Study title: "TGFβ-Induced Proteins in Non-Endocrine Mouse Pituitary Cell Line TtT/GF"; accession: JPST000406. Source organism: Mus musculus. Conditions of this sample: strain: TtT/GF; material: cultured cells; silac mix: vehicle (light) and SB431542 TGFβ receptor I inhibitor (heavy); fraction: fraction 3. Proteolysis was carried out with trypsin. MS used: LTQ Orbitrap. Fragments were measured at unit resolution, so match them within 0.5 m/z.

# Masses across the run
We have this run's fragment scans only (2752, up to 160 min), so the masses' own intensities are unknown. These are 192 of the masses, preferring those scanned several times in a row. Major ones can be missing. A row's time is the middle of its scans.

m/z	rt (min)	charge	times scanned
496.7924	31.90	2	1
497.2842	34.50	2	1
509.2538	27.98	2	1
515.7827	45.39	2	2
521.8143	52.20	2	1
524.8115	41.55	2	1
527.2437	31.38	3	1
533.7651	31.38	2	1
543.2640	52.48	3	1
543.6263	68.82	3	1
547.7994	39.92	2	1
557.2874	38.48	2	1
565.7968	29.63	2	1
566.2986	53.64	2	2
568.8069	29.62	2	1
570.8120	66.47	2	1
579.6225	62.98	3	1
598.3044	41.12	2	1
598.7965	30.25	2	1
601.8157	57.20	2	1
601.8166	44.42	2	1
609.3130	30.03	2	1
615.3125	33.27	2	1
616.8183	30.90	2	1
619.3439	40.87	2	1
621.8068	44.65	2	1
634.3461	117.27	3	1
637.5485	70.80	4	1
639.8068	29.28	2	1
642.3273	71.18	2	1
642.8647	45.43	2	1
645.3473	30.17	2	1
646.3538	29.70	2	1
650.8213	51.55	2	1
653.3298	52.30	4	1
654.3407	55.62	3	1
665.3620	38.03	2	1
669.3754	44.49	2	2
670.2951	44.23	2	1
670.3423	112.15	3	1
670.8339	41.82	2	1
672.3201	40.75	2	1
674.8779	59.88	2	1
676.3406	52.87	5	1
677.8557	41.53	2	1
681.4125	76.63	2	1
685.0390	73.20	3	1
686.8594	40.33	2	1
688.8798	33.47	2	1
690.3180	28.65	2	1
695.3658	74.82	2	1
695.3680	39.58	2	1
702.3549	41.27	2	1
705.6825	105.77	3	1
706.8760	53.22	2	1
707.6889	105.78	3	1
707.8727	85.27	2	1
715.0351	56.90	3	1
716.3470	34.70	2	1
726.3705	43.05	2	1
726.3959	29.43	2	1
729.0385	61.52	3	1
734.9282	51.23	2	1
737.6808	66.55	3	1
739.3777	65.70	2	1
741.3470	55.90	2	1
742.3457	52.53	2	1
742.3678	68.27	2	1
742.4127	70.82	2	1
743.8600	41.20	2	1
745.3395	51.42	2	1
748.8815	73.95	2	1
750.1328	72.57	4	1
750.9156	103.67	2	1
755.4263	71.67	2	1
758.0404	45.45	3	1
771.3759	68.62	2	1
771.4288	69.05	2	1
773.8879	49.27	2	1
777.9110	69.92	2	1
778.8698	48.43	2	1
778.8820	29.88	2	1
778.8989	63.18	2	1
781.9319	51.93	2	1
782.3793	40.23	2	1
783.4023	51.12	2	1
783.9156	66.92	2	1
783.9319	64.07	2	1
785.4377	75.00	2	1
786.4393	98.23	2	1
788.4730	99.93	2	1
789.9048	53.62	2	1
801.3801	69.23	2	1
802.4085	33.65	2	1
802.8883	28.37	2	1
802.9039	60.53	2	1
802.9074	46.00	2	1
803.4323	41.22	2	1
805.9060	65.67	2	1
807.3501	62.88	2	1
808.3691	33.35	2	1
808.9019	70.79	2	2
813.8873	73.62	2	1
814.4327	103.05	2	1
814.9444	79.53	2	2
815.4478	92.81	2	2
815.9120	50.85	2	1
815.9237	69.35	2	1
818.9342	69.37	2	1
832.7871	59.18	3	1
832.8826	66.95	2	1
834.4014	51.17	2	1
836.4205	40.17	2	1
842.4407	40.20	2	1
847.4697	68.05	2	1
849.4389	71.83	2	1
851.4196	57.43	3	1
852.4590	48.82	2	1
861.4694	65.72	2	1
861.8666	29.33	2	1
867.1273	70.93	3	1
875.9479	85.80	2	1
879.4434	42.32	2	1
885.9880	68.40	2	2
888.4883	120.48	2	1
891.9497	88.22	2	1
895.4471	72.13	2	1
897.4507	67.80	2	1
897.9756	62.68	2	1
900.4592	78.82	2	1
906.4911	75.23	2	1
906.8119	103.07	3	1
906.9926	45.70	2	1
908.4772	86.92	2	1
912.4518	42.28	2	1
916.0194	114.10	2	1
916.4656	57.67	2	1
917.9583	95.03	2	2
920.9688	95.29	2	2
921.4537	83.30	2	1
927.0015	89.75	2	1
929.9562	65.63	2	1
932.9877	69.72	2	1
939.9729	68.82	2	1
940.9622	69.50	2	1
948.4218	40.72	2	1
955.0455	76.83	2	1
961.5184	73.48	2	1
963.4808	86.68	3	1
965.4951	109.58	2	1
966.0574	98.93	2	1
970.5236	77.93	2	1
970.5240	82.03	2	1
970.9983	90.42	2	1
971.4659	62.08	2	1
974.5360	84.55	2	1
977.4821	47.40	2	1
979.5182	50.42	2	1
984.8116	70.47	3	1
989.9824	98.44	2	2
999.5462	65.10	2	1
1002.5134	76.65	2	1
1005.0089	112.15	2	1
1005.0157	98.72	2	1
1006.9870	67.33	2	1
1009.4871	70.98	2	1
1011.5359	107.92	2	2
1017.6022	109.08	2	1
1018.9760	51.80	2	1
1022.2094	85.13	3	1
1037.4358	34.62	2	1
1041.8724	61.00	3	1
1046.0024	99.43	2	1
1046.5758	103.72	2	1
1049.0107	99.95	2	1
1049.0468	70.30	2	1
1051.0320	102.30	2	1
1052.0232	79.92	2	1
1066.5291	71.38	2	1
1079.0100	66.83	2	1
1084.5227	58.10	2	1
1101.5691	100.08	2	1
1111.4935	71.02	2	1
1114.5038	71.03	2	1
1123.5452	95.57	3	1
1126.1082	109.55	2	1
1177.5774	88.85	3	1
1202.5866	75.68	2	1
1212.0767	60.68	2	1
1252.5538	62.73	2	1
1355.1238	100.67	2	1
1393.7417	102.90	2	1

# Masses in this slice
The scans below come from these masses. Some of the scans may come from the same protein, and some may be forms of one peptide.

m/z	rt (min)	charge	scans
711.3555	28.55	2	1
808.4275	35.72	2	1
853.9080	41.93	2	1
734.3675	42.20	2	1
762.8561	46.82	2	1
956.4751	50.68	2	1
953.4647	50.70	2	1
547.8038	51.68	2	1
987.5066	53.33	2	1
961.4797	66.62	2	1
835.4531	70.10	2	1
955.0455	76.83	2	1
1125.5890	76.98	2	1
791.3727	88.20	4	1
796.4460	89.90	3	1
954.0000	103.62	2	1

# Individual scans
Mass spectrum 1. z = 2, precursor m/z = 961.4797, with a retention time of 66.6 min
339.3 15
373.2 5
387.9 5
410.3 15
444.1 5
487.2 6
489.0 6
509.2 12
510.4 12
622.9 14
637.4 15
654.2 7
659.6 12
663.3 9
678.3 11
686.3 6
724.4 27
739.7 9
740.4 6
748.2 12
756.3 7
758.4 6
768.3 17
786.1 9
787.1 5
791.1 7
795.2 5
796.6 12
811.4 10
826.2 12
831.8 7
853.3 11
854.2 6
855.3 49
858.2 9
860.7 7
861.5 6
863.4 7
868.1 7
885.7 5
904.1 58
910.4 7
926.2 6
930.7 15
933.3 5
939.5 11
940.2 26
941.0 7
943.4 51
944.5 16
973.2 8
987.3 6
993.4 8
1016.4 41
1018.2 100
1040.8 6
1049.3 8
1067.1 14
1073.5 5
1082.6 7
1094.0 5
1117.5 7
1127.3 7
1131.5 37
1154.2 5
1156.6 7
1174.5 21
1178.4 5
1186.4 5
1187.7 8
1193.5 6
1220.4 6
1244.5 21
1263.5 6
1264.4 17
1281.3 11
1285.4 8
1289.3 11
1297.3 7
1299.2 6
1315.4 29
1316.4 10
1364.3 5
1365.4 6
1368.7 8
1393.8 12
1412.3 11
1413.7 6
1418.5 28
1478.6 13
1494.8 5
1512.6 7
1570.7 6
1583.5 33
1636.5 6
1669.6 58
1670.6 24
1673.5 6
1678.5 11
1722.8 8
Candidates, best first:
* LQYVEDGVYSMQVASAR(+6.02) (prob. 99%)
Source protein: Cytoskeleton-associated protein 4 (Ckap4, Q8BMK4)
Peaks accounted for: y3+ +SAR(+6.02) at 339.3 | y4+ +A at 410.3 | y5+ +V at 509.2 | y6+ +Q at 637.4 | y7+ +M at 768.3 | y8+ +S at 855.3 | y9+ +Y at 1018.2 | y10+ +V at 1117.5 | y11+ +G at 1174.5 | y12+ +D at 1289.3 | y13+ +E at 1418.5 | b6+ at 748.2 | b8+ +GV at 904.1 | b9+ +Y at 1067.1 | b11+ +SM at 1285.4 | b12+ +Q at 1413.7 | b13+ +V at 1512.6 | b14+ +A at 1583.5 | y11-H2O+ at 1156.6 | b4-NH3+ at 487.2 | b9-H2O+ at 1049.3

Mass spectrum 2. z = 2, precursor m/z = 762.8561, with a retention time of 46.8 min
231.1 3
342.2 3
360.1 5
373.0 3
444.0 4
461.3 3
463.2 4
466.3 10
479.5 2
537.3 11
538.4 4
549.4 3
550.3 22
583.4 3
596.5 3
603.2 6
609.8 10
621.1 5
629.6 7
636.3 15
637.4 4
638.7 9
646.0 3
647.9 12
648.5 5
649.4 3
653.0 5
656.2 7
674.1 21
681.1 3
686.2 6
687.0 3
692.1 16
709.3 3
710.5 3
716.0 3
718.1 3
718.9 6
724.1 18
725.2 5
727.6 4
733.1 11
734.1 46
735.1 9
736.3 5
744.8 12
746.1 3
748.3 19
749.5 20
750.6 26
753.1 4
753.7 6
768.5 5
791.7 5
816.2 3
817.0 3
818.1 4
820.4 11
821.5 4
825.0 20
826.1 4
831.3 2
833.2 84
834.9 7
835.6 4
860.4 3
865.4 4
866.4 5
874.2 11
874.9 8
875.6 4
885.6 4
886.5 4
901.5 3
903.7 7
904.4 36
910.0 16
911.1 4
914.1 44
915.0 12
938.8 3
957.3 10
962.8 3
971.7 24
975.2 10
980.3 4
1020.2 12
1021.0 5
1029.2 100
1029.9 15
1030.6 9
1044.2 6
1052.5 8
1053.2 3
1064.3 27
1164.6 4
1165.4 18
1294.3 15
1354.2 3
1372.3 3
Candidates, best first:
* TEETC(+57.02)APSVSYFK(+6.02) (prob. 99%)
Source protein: G1/S-specific cyclin-D1 (Ccnd1, P25322)
Peaks accounted for: y3+ +YFK(+6.02) at 463.2 | y4+ +S at 550.3 | y7+ +PSV at 833.2 | y8+ +A at 904.4 | y9+ +C(+57.02) at 1064.3 | y10+ +T at 1165.4 | y11++ +E at 647.9 | b5+ at 621.1 | b6+ +A at 692.1 | b9+ +PSV at 975.2 | y11-H2O++ at 638.7 | b5-H2O+ at 603.2 | b6-H2O+ at 674.1 | b9-H2O+ at 957.3 | b10-H2O+ at 1044.2

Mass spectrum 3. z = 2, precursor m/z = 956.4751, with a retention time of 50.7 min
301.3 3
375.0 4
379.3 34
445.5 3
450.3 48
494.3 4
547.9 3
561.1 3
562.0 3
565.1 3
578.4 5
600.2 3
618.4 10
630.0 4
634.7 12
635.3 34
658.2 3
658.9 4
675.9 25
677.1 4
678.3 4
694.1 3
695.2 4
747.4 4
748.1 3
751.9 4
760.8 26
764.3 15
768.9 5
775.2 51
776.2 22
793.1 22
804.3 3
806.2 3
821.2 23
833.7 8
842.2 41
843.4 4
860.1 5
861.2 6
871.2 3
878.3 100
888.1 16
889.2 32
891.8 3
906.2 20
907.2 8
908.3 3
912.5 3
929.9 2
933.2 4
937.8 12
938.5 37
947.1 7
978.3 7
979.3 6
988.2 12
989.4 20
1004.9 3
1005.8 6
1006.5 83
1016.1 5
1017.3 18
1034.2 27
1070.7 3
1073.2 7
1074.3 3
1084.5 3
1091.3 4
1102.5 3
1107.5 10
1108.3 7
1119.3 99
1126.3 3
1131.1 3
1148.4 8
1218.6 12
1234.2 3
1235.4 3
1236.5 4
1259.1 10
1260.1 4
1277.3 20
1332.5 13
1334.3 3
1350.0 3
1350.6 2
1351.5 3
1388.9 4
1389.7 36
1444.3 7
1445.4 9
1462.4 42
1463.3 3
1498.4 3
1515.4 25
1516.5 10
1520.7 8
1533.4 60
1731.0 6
Candidates, best first:
* EVYMGNVIQGGEGQAPTR(+6.02) (prob. 99%)
Source protein: Acetyl-CoA acetyltransferase, mitochondrial (Acat1, Q8QZT1)
Peaks accounted for: y3+ +PTR(+6.02) at 379.3 | y4+ +A at 450.3 | y6+ +GQ at 635.3 | y7+ +E at 764.3 | y8+ +G at 821.2 | y9+ +G at 878.3 | y10+ +Q at 1006.5 | y11+ +I at 1119.3 | y12+ +V at 1218.6 | y13+ +N at 1332.5 | y14+ +G at 1389.7 | y14++ at 695.2 | y15+ +M at 1520.7 | y15++ at 760.8 | y16++ +Y at 842.2 | y17++ +V at 891.8 | b6+ at 694.1 | b7+ +V at 793.1 | b8+ +I at 906.2 | b9+ +Q at 1034.2 | b10+ +G at 1091.3 | b11+ +G at 1148.4 | b12+ +E at 1277.3 | b13+ +G at 1334.3 | b14+ +Q at 1462.4 | b15+ +A at 1533.4 | y5-NH3+ at 561.1 | y8-NH3+ at 804.3 | y9-H2O+ at 860.1 | y9-NH3+ at 861.2 | y10-H2O+ at 988.2 | y11-NH3+ at 1102.5 | b5-H2O+ at 562.0 | b6-H2O+ at 675.9 | b7-H2O+ at 775.2 | b8-H2O+ at 888.1 | b8-NH3+ at 889.2 | b9-H2O+ at 1016.1 | b9-NH3+ at 1017.3 | b10-H2O+ at 1073.2 | b14-NH3+ at 1445.4 | b15-H2O+ at 1515.4 | b8+ iso1 at 907.2 | b14+ iso1 at 1463.3

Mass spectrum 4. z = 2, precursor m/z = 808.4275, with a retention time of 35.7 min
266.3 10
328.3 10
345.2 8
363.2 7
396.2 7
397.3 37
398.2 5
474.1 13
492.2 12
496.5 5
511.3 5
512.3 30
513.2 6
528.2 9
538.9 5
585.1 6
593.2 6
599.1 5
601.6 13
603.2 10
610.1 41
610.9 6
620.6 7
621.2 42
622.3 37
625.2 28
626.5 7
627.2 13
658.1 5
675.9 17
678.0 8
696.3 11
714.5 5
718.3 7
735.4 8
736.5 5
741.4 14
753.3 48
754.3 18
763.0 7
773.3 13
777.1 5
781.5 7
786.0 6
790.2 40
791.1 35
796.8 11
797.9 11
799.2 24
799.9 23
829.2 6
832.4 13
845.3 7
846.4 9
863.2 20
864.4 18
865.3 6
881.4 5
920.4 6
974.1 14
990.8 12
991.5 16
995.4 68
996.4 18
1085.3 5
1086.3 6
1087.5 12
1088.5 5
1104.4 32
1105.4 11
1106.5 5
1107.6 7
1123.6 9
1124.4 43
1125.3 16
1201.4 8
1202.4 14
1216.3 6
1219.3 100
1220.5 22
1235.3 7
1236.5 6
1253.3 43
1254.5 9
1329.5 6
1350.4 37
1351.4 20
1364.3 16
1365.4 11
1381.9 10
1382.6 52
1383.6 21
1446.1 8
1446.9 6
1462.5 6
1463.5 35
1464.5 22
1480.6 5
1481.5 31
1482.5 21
Candidates, best first:
* K(+6.02)VEEENQGAIDMIK(+6.02) (prob. 99%)
Source protein: Cytospin-B (Specc1, Q5SXY1)
Peaks accounted for: y3+ +MIK(+6.02) at 397.3 | y4+ +D at 512.3 | y5+ +I at 625.2 | y6+ +A at 696.3 | y7+ +G at 753.3 | y8+ +Q at 881.4 | y9+ +N at 995.4 | y10+ +E at 1124.4 | y11+ +E at 1253.3 | y11++ at 627.2 | y12+ +E at 1382.6 | y13+ +V at 1481.5 | y13++ at 741.4 | b3+ +K(+6.02)VE at 363.2 | b4+ +E at 492.2 | b5+ +E at 621.2 | b7+ +NQ at 863.2 | b8+ +G at 920.4 | b10+ +AI at 1104.4 | b11+ +D at 1219.3 | b11++ at 610.1 | b12+ +M at 1350.4 | b12++ at 675.9 | b13+ +I at 1463.5 | b4-H2O+ at 474.1 | b5-H2O+ at 603.2 | b6-NH3+ at 718.3 | b7-H2O+ at 845.3 | b10-H2O+ at 1086.3 | b11-H2O+ at 1201.4 | b11-NH3+ at 1202.4 | a5+ at 593.2 | precursor-H2O++ at 799.2 | y3+ iso1 at 398.2 | y4+ iso1 at 513.2 | y7+ iso1 at 754.3 | y9+ iso1 at 996.4 | b10+ iso1 at 1105.4 | y10+ iso1 at 1125.3 | b11+ iso1 at 1220.5 | y11+ iso1 at 1254.5 | b12+ iso1 at 1351.4 | y12+ iso1 at 1383.6 | y13+ iso1 at 1482.5

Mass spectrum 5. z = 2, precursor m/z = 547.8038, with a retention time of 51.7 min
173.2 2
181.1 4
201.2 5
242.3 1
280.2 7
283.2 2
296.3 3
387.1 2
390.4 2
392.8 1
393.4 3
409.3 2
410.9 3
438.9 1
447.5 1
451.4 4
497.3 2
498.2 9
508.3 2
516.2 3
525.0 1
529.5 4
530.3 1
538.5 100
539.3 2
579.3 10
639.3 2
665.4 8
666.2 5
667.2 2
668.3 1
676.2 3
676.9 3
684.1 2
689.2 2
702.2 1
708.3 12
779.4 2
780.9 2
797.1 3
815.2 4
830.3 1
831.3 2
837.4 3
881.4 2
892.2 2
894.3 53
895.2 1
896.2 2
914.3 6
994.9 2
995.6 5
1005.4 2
Candidates, best first:
* VTGEEWLVR(+6.02) (prob. 99%)
Source protein: Major vault protein (Mvp, Q9EQK5)
Peaks accounted for: y1+ +R(+6.02) at 181.1 | y2+ +V at 280.2 | y3+ +L at 393.4 | y4+ +W at 579.3 | y5+ +E at 708.3 | y6+ +E at 837.4 | y7+ +G at 894.3 | y8+ +T at 995.6 | b2+ +VT at 201.2 | b4+ +GE at 387.1 | b5+ +E at 516.2 | b7+ +WL at 815.2 | b8+ +V at 914.3 | b5-H2O+ or y8++ at 498.2 | precursor-H2O++ at 538.5 | y7+ iso1 at 895.2

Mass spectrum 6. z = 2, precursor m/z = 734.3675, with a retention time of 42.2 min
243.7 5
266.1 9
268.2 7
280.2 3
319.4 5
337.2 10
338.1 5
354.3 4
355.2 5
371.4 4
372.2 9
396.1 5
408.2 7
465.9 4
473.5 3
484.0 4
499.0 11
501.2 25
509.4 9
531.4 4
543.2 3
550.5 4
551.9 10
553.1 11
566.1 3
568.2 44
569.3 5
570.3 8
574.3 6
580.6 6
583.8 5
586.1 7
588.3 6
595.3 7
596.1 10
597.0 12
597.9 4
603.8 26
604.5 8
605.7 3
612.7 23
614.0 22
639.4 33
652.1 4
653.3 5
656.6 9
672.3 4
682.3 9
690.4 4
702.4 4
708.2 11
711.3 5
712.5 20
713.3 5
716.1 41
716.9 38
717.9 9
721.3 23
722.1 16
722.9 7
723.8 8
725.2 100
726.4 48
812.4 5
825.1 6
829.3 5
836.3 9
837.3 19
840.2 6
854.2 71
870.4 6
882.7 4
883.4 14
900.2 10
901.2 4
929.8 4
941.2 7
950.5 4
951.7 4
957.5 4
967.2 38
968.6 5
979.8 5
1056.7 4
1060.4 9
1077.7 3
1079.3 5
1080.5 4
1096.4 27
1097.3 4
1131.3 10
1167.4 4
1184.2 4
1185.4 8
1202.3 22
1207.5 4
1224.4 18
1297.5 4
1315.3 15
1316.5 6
Candidates, best first:
* NEQELQSAC(+57.02)AALK(+6.02) (prob. 99%)
Source protein: Golgb1 protein (Golgb1, B2RWW2)
Peaks accounted for: y2+ +LK(+6.02) at 266.1 | y3+ +A at 337.2 | y4+ +A at 408.2 | y5+ +C(+57.02) at 568.2 | y6+ +A at 639.4 | y8+ +QS at 854.2 | y9+ +L at 967.2 | y10+ +E at 1096.4 | y11+ +Q at 1224.4 | y11++ at 612.7 | b3+ +NEQ at 372.2 | b4+ +E at 501.2 | b5+ +L at 614.0 | b7+ +QS at 829.3 | b8+ +A at 900.2 | b9+ +C(+57.02) at 1060.4 | b10+ +A at 1131.3 | b11+ +A at 1202.3 | b12+ +L at 1315.3 | y7-H2O+ at 708.2 | y8-H2O+ at 836.3 | y8-NH3+ at 837.3 | y10-NH3+ at 1079.3 | y11-H2O++ at 603.8 | b4-NH3+ at 484.0 | b5-H2O+ at 596.1 | b5-NH3+ at 597.0 | b11-H2O+ at 1184.2 | b11-NH3+ at 1185.4 | b12-H2O+ at 1297.5 | a5+ at 586.1 | precursor-H2O++ at 725.2 | y5+ iso1 at 569.3 | b5-NH3+ iso1 at 597.9 | b8+ iso1 at 901.2 | y10+ iso1 at 1097.3 | b12+ iso1 at 1316.5

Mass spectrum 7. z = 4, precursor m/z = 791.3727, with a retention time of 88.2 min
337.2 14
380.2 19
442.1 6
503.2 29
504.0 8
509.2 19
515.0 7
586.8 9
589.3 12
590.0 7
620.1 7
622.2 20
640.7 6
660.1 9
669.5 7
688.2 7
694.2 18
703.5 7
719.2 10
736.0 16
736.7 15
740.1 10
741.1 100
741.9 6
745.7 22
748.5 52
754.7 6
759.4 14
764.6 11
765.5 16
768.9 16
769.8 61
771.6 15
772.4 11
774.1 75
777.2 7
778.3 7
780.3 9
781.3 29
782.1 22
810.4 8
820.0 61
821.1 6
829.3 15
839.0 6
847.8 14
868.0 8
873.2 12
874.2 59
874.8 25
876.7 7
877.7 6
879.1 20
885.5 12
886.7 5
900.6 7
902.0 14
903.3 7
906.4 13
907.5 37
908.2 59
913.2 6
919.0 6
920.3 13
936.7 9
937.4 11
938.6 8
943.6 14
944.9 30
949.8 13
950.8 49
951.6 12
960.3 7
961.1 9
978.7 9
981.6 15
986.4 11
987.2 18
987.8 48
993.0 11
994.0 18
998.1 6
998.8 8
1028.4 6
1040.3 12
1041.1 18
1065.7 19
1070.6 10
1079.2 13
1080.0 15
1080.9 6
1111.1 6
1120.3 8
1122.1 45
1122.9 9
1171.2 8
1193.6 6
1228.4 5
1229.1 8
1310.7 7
Candidates, best first:
* SPQETYDVYC(+57.02)YVDHLDGDVFHITAPSK(+6.02) (prob. 99%)
Source protein: Versican core protein (Vcan, Q62059)
Peaks accounted for: y3+ +PSK(+6.02) at 337.2 | y5+ +TA at 509.2 | y7+ +HI at 759.4 | y8+ +F at 906.4 | y13++ at 703.5 | y15++ +DH at 829.3 | y16++ +V at 879.1 | y19++ +YC(+57.02)Y at 1122.1 | y19+++ at 748.5 | y21++ +DV at 1229.1 | y21+++ at 820.0 | y22++ +Y at 1310.7 | y22+++ at 874.2 | y23+++ +T at 908.2 | y24+++ +E at 950.8 | b4+ at 442.1 | b8+ at 920.3 | b18-H2O++ at 1070.6 | b20-H2O++ at 1193.6 | y6+ or b10++ at 622.2

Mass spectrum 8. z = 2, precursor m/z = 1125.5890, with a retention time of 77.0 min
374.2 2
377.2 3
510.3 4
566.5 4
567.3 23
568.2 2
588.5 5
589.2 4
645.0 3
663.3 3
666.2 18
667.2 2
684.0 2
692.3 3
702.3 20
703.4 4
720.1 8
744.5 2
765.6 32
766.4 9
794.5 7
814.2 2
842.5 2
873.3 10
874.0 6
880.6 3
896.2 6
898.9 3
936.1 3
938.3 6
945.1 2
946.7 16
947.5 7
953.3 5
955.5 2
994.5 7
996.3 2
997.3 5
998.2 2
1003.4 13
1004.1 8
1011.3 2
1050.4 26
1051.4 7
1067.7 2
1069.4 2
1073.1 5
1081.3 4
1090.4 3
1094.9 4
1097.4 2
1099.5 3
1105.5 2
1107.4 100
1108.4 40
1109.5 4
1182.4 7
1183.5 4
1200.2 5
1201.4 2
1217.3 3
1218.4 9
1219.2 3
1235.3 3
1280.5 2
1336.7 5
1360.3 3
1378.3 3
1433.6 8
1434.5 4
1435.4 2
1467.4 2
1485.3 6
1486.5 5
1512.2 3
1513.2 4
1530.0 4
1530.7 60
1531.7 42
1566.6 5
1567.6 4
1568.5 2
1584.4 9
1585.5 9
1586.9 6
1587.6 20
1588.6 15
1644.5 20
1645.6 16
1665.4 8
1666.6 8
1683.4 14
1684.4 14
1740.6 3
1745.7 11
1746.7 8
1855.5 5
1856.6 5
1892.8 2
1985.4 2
Candidates, best first:
* IMLFTGGPPTQGPGMVVGDELK(+6.02) (prob. 99%)
Source protein: Protein transport protein Sec23B (Sec23b, Q9D662)
Peaks accounted for: y4+ at 510.3 | y5+ +G at 567.3 | y6+ +V at 666.2 | y9+ +GMV at 953.3 | y10+ +P at 1050.4 | y11+ +G at 1107.4 | y12+ +Q at 1235.3 | y14+ +PT at 1433.6 | y15+ +P at 1530.7 | y16+ +G at 1587.6 | y17+ +G at 1644.5 | y18+ +T at 1745.7 | y18++ at 873.3 | y19+ +F at 1892.8 | y19++ at 946.7 | y20++ +L at 1003.4 | b6+ at 663.3 | b7+ +G at 720.1 | b12+ at 1200.2 | b16+ at 1584.4 | b17+ +V at 1683.4 | b18+ +G at 1740.6 | y3-H2O+ at 377.2 | y11-NH3+ at 1090.4 | y12-NH3+ at 1218.4 | b6-H2O+ at 645.0 | b7-H2O+ at 702.3 | b10-H2O+ at 997.3 | b12-H2O+ at 1182.4 | b13-NH3+ at 1280.5 | b15-H2O+ at 1467.4 | b16-H2O+ at 1566.6 | b17-NH3+ at 1666.6 | a7+ at 692.3 | y15++ or y7+ at 765.6 | y5+ iso1 at 568.2 | y6+ iso1 at 667.2 | b7-H2O+ iso1 at 703.4 | b10-H2O+ iso1 at 998.2 | y10+ iso1 at 1051.4 | y11+ iso1 at 1108.4 | b12+ iso1 at 1201.4 | y12-NH3+ iso1 at 1219.2 | y14+ iso1 at 1434.5 | y15+ iso1 at 1531.7 | b16+ iso1 at 1585.5 | y16+ iso1 at 1588.6 | y17+ iso1 at 1645.6 | b17+ iso1 at 1684.4 | y18+ iso1 at 1746.7

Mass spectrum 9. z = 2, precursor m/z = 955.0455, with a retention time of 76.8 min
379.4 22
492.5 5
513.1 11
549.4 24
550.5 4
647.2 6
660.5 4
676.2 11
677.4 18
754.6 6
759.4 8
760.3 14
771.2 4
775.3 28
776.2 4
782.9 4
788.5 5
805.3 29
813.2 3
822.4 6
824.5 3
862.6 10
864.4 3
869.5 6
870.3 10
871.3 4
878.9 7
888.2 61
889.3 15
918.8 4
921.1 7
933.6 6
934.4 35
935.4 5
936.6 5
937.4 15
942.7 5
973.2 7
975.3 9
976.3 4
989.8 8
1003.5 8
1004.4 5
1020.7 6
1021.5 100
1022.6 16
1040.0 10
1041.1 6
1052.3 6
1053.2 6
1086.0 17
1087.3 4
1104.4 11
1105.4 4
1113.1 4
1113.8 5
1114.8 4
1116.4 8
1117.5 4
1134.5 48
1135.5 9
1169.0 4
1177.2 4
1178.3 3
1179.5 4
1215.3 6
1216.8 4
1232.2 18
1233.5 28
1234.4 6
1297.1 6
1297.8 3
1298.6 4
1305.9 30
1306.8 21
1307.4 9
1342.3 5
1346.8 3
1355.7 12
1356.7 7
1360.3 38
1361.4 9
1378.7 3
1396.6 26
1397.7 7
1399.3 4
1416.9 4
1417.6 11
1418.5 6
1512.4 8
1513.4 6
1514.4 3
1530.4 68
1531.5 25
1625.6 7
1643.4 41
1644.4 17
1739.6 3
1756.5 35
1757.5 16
Candidates, best first:
* GIQDVYVLSEQQGLLLK(+6.02) (prob. 99%)
Source protein: Major vault protein (Mvp, Q9EQK5)
Peaks accounted for: y5+ at 549.4 | y6+ +Q at 677.4 | y7+ +Q at 805.3 | y8+ +E at 934.4 | y9+ +S at 1021.5 | y10+ +L at 1134.5 | y11+ +V at 1233.5 | y12+ +Y at 1396.6 | b5+ at 513.1 | b6+ +Y at 676.2 | b7+ +V at 775.3 | b8+ +L at 888.2 | b9+ +S at 975.3 | b10+ +E at 1104.4 | b11+ +Q at 1232.2 | b12+ +Q at 1360.3 | b13+ +G at 1417.6 | b14+ +L at 1530.4 | b15+ +L at 1643.4 | b16+ +L at 1756.5 | y9-H2O+ at 1003.5 | y10-H2O+ at 1116.4 | y12-H2O+ at 1378.7 | b8-H2O+ at 870.3 | b10-NH3+ at 1087.3 | b11-NH3+ at 1215.3 | b12-H2O+ at 1342.3 | b14-H2O+ at 1512.4 | b15-H2O+ at 1625.6 | b16-NH3+ at 1739.6 | y5+ iso1 at 550.5 | b7+ iso1 at 776.2 | b8+ iso1 at 889.3 | y8+ iso1 at 935.4 | b9+ iso1 at 976.3 | y9+ iso1 at 1022.6 | b10+ iso1 at 1105.4 | y10+ iso1 at 1135.5 | y11+ iso1 at 1234.4 | b12+ iso1 at 1361.4 | y12+ iso1 at 1397.7 | b13+ iso1 at 1418.5 | b14+ iso1 at 1531.5 | b15+ iso1 at 1644.4 | b16+ iso1 at 1757.5

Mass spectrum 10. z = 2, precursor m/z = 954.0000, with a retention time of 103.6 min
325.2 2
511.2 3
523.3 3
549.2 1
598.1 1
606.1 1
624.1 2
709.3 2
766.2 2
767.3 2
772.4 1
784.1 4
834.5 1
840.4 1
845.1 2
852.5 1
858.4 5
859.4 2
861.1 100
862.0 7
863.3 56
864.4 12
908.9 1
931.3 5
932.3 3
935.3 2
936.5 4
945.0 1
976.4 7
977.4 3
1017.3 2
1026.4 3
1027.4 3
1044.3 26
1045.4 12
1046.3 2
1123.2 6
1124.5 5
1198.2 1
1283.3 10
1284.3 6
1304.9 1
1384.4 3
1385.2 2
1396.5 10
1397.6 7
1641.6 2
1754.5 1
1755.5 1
Candidates, best first:
* GEPGGILC(+57.02)FLPGWQEIK(+6.02) (prob. 99%)
Source protein: ATP-dependent RNA helicase DHX30 (Dhx30, Q99PU8)
Peaks accounted for: y4+ at 523.3 | y7+ +PGW at 863.3 | y8+ +L at 976.4 | y10+ +C(+57.02)F at 1283.3 | y11+ +L at 1396.5 | y15++ at 861.1 | b6+ at 511.2 | b8+ +LC(+57.02) at 784.1 | b9+ +F at 931.3 | b10+ +L at 1044.3 | b13+ +PGW at 1384.4 | b15+ +QE at 1641.6 | y7-H2O+ at 845.1 | b10-H2O+ at 1026.4 | b10-NH3+ at 1027.4 | y7+ iso1 at 864.4 | b9+ iso1 at 932.3 | y8+ iso1 at 977.4 | b10+ iso1 at 1045.4 | y10+ iso1 at 1284.3 | b13+ iso1 at 1385.2 | y11+ iso1 at 1397.6

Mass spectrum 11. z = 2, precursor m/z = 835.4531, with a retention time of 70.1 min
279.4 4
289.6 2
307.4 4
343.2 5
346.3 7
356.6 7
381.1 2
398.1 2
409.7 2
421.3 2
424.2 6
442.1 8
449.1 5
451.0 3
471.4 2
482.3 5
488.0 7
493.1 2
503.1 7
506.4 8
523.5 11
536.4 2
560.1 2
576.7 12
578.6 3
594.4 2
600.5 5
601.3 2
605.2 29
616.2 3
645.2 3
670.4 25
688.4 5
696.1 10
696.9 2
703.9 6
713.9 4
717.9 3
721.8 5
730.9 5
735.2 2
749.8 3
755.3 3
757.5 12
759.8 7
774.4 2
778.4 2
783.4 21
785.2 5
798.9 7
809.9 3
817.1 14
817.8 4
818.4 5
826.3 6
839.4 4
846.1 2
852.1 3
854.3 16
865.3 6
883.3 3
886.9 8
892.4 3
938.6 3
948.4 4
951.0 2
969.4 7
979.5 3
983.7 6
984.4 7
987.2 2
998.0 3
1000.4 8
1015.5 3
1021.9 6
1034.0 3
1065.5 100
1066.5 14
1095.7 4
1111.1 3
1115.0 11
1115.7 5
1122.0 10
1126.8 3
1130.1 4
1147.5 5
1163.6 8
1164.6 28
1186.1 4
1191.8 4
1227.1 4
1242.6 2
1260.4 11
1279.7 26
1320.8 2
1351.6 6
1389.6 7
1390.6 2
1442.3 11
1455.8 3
Candidates, best first:
* GVAYDVPNAIFLEQK(+6.02) (prob. 99%)
Source protein: Lanosterol 14-alpha demethylase (Cyp51a1, Q8K0C4)
Peaks accounted for: y5+ at 670.4 | y6+ +I at 783.4 | y7+ +A at 854.3 | y9+ +PN at 1065.5 | y10+ +V at 1164.6 | y11+ +D at 1279.7 | y13++ +AY at 757.5 | b6+ at 605.2 | b10+ at 1000.4 | b12+ +FL at 1260.4 | b13+ +E at 1389.6 | b5-H2O+ at 488.0 | b12-H2O+ at 1242.6 | b5+ or y4-NH3+ at 506.4 | y9+ iso1 at 1066.5 | b13+ iso1 at 1390.6

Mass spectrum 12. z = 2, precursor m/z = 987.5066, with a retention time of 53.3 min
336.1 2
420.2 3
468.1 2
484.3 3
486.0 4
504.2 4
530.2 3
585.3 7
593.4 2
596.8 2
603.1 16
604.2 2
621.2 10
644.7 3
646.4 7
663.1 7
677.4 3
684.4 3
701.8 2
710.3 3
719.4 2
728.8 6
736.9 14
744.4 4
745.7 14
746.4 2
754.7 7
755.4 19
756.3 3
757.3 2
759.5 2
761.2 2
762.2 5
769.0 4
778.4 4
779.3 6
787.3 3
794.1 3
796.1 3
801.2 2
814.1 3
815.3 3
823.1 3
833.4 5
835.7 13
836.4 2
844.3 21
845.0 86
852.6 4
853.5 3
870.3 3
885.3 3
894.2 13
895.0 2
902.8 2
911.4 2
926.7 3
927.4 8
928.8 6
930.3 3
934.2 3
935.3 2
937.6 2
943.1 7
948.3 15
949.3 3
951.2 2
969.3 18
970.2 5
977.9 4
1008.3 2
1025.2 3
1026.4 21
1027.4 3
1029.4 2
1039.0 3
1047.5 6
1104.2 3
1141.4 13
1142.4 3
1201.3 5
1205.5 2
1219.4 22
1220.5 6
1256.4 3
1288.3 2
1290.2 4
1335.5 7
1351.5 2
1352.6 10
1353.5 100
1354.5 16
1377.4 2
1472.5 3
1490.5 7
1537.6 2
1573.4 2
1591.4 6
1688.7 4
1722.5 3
Candidates, best first:
* VSVPTHPDDVGDASLTMVK(+6.02) (prob. 99%)
Source protein: Versican core protein (Vcan, Q62059)
Peaks accounted for: y6+ at 684.4 | y7+ +A at 755.4 | y8+ +D at 870.3 | y9+ +G at 927.4 | y10+ +V at 1026.4 | y11+ +D at 1141.4 | y12+ +D at 1256.4 | y13+ +P at 1353.5 | y16+ +PTH at 1688.7 | y16++ at 845.0 | y17++ +V at 894.2 | b6+ at 621.2 | b8+ +PD at 833.4 | b9+ +D at 948.3 | b10+ +V at 1047.5 | b12+ +GD at 1219.4 | b14+ +AS at 1377.4 | y10-H2O+ at 1008.3 | y13-H2O+ at 1335.5 | y16-H2O++ at 835.7 | b6-H2O+ at 603.1 | b8-H2O+ at 815.3 | b9-H2O+ at 930.3 | b10-H2O+ at 1029.4 | y14-H2O++ or b15-H2O++ at 736.9 | y14++ or b15++ at 745.7 | y7+ iso1 at 756.3 | b9+ iso1 at 949.3 | y10+ iso1 at 1027.4 | y11+ iso1 at 1142.4 | b12+ iso1 at 1220.5 | y13+ iso1 at 1354.5

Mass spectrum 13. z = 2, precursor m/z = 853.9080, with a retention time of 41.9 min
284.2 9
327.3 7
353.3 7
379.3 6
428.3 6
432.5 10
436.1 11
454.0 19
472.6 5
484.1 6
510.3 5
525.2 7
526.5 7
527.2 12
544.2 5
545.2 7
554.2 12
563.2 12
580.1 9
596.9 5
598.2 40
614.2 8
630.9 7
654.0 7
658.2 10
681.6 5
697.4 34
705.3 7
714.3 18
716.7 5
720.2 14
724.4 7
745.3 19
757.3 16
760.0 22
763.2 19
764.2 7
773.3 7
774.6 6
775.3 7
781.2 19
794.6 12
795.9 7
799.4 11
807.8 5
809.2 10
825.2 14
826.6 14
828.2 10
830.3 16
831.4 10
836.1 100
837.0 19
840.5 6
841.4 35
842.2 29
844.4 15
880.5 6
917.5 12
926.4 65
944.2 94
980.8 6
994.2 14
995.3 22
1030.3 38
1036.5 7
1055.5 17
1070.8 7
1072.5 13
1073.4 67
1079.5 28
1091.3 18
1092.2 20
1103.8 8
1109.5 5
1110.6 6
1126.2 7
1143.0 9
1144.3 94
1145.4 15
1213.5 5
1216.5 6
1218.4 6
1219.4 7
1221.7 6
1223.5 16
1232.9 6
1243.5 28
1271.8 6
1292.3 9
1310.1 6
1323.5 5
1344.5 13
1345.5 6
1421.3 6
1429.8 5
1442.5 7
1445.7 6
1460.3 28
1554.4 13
Candidates, best first:
* TC(+57.02)TTVAFTQVNSEDK(+6.02) (prob. 99%)
Source protein: Large ribosomal subunit protein eL8 (Rpl7a, P12970)
Peaks accounted for: y4+ at 484.1 | y5+ +N at 598.2 | y6+ +V at 697.4 | y7+ +Q at 825.2 | y8+ +T at 926.4 | y9+ +F at 1073.4 | y11+ +VA at 1243.5 | y12+ +T at 1344.5 | y13+ +T at 1445.7 | b5+ at 563.2 | b7+ +AF at 781.2 | b10+ +TQV at 1109.5 | b11+ +N at 1223.5 | y9-H2O+ at 1055.5 | y13-H2O++ at 714.3 | b5-H2O+ at 545.2 | a4+ at 436.1 | y12+ iso1 at 1345.5

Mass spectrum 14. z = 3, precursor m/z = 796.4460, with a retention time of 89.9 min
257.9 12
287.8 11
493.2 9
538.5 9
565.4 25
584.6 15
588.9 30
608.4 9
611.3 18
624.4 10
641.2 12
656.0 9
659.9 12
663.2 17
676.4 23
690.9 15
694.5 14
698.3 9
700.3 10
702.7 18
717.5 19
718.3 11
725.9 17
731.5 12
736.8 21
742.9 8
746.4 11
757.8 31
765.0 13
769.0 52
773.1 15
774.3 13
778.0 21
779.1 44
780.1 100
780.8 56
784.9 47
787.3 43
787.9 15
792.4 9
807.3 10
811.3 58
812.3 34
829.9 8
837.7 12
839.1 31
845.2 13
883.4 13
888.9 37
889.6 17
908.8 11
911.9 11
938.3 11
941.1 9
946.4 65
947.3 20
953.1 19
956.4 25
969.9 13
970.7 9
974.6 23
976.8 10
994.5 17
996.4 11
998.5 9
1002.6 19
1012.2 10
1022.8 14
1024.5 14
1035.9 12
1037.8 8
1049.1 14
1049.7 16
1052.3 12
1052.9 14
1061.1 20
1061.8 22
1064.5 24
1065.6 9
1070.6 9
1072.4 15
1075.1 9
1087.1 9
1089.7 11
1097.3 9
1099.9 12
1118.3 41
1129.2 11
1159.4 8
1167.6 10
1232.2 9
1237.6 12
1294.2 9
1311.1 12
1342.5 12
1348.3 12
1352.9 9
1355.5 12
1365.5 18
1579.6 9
Candidates, best first:
* LLQQQSLPQTGEQELESLVLK(+6.02) (prob. 99%)
Source protein: Phosphatidylinositol 3,4,5-trisphosphate 5-phosphatase 2 (Inppl1, Q6P549)
Peaks accounted for: y5+ at 565.4 | y6+ +E at 694.5 | y7+ +L at 807.3 | y9+ +QE at 1064.5 | y16++ at 888.9 | y17++ +Q at 953.1 | b5+ at 611.3 | b6+ +S at 698.3 | b7+ +L at 811.3 | b16++ at 911.9 | b18++ +SL at 1012.2 | b19++ +V at 1061.8 | b20++ +L at 1118.3 | y14-H2O++ at 780.1 | b13-H2O++ at 717.5 | b17-H2O++ at 946.4 | y12++ or y6-H2O+ at 676.4 | b7+ iso1 at 812.3 | y9+ iso1 at 1065.6

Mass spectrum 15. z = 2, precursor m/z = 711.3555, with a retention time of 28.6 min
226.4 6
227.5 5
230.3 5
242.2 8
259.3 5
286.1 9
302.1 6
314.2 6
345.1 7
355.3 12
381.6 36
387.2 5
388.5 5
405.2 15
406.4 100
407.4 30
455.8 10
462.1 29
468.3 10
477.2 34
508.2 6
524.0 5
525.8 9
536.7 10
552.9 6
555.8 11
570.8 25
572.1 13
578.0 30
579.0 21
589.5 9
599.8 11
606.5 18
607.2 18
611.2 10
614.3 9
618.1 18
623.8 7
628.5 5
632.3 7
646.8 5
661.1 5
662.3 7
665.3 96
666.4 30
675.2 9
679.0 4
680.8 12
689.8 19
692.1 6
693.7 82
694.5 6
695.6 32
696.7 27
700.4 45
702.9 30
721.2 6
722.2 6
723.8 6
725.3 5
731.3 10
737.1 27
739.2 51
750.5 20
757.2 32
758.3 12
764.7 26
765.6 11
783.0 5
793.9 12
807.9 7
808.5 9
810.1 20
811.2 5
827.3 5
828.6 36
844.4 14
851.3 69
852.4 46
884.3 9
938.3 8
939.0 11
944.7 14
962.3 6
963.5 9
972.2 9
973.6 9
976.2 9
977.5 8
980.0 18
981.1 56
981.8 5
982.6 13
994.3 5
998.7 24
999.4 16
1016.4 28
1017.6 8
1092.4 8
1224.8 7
Candidates, best first:
* SPEQESVSTAPQR(+6.02) (prob. 99%)
Source protein: Spartin (Spart, Q8R1X6)
Peaks accounted for: y3+ +PQR(+6.02) at 406.4 | y4+ +A at 477.2 | y5+ +T at 578.0 | y6+ +S at 665.3 | y8+ +SV at 851.3 | b3+ +SPE at 314.2 | b7+ at 757.2 | b8+ +S at 844.4 | b10+ +TA at 1016.4 | y9-H2O+ at 962.3 | b7-H2O+ at 739.2 | b8-NH3+ at 827.3 | b10-NH3+ at 999.4 | a3+ at 286.1 | y3+ iso1 at 407.4 | y6+ iso1 at 666.4 | b7+ iso1 at 758.3 | y8+ iso1 at 852.4 | b10+ iso1 at 1017.6

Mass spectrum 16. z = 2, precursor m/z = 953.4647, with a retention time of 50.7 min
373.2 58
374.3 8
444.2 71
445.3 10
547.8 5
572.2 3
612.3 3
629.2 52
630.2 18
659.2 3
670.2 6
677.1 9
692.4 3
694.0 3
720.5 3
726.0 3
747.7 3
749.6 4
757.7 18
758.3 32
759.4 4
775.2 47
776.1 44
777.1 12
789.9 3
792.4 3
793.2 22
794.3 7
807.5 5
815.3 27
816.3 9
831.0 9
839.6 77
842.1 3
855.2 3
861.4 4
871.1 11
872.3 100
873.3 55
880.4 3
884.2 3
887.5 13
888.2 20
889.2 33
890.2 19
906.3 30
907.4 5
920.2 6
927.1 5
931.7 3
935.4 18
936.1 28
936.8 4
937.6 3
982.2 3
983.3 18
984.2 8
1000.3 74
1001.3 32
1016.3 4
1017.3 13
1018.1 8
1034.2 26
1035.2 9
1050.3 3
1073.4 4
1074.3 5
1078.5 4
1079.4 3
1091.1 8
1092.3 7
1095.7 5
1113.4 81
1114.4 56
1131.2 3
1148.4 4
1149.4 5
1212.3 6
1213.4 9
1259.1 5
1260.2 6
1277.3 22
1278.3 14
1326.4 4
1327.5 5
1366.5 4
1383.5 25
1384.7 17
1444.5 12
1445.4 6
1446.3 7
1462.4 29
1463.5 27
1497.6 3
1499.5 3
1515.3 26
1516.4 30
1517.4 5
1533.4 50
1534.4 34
Compared with scan 3, this peptide measures about 6.02 Da lighter. Shared peaks include scan 3's b7+, b8+, b9+, b11+, b12+, b14+ and b15+. Shifted by that mass: that scan's y3+ to 373.2, y4+ to 444.2, y6+ to 629.2, y7+ to 758.3, y8+ to 815.3.
Candidates, best first:
* EVYMGNVIQGGEGQAPTR (prob. 99%)
Source protein: Acetyl-CoA acetyltransferase, mitochondrial (Acat1, Q8QZT1)
Peaks accounted for: y3+ +PTR at 373.2 | y4+ +A at 444.2 | y5+ +Q at 572.2 | y6+ +G at 629.2 | y7+ +E at 758.3 | y8+ +G at 815.3 | y9+ +G at 872.3 | y10+ +Q at 1000.3 | y11+ +I at 1113.4 | y13+ +NV at 1326.4 | y14+ +G at 1383.5 | y14++ at 692.4 | y15++ +M at 757.7 | y16++ +Y at 839.6 | b7+ at 793.2 | b8+ +I at 906.3 | b9+ +Q at 1034.2 | b11+ +GG at 1148.4 | b12+ +E at 1277.3 | b14+ +GQ at 1462.4 | b15+ +A at 1533.4 | y9-NH3+ at 855.2 | y10-NH3+ at 983.3 | y14-NH3+ at 1366.5 | y15-NH3+ at 1497.6 | b6-NH3+ at 677.1 | b7-H2O+ at 775.2 | b8-H2O+ at 888.2 | b9-H2O+ at 1016.3 | b9-NH3+ at 1017.3 | b10-H2O+ at 1073.4 | b10-NH3+ at 1074.3 | b14-H2O+ at 1444.5 | b8-NH3+ or y17++ at 889.2 | y3+ iso1 at 374.3 | y4+ iso1 at 445.3 | y6+ iso1 at 630.2 | y7+ iso1 at 759.4 | b7+ iso1 at 794.3 | y8+ iso1 at 816.3 | y9+ iso1 at 873.3 | b8+ iso1 at 907.4 | y10-NH3+ iso1 at 984.2 | y10+ iso1 at 1001.3 | b9-NH3+ iso1 at 1018.1 | b9+ iso1 at 1035.2 | y11+ iso1 at 1114.4 | b12+ iso1 at 1278.3 | y14+ iso1 at 1384.7 | b14+ iso1 at 1463.5 | b15+ iso1 at 1534.4

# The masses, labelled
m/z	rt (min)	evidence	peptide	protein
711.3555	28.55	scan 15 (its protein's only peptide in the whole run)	SPEQESVSTAPQR(+6.02)	Spart (rests on one peptide)
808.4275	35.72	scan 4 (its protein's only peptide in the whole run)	K(+6.02)VEEENQGAIDMIK(+6.02)	Specc1 (rests on one peptide)
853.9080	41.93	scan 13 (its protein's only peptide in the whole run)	TC(+57.02)TTVAFTQVNSEDK(+6.02)	Rpl7a (rests on one peptide)
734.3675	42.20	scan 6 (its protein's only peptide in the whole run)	NEQELQSAC(+57.02)AALK(+6.02)	Golgb1 (rests on one peptide)
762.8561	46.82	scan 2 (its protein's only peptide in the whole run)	TEETC(+57.02)APSVSYFK(+6.02)	Ccnd1 (rests on one peptide)
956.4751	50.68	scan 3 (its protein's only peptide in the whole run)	EVYMGNVIQGGEGQAPTR(+6.02)	Acat1 (rests on one peptide)
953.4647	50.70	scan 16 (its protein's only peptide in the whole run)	EVYMGNVIQGGEGQAPTR	Acat1 (rests on one peptide)
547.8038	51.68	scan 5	VTGEEWLVR(+6.02)	Mvp
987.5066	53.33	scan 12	VSVPTHPDDVGDASLTMVK(+6.02)	Vcan
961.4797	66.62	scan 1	LQYVEDGVYSMQVASAR(+6.02)	Ckap4
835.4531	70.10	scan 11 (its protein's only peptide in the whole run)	GVAYDVPNAIFLEQK(+6.02)	Cyp51a1 (rests on one peptide)
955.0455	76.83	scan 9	GIQDVYVLSEQQGLLLK(+6.02)	Mvp
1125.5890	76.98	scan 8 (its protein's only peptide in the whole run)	IMLFTGGPPTQGPGMVVGDELK(+6.02)	Sec23b (rests on one peptide)
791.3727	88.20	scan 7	SPQETYDVYC(+57.02)YVDHLDGDVFHITAPSK(+6.02)	Vcan
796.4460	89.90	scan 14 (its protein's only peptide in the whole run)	LLQQQSLPQTGEQELESLVLK(+6.02)	Inppl1 (rests on one peptide)
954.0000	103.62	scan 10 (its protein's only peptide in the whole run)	GEPGGILC(+57.02)FLPGWQEIK(+6.02)	Dhx30 (rests on one peptide)

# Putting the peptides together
- Scans 5 and 9: 2 peptides of Major vault protein (Mvp, Q9EQK5). These scans cover residues 191-199 and 319-335 of its 861 residues.
- Scans 7 and 12: 2 peptides of Versican core protein (Vcan, Q62059). These scans cover residues 101-119 and 234-260 of its 3357 residues.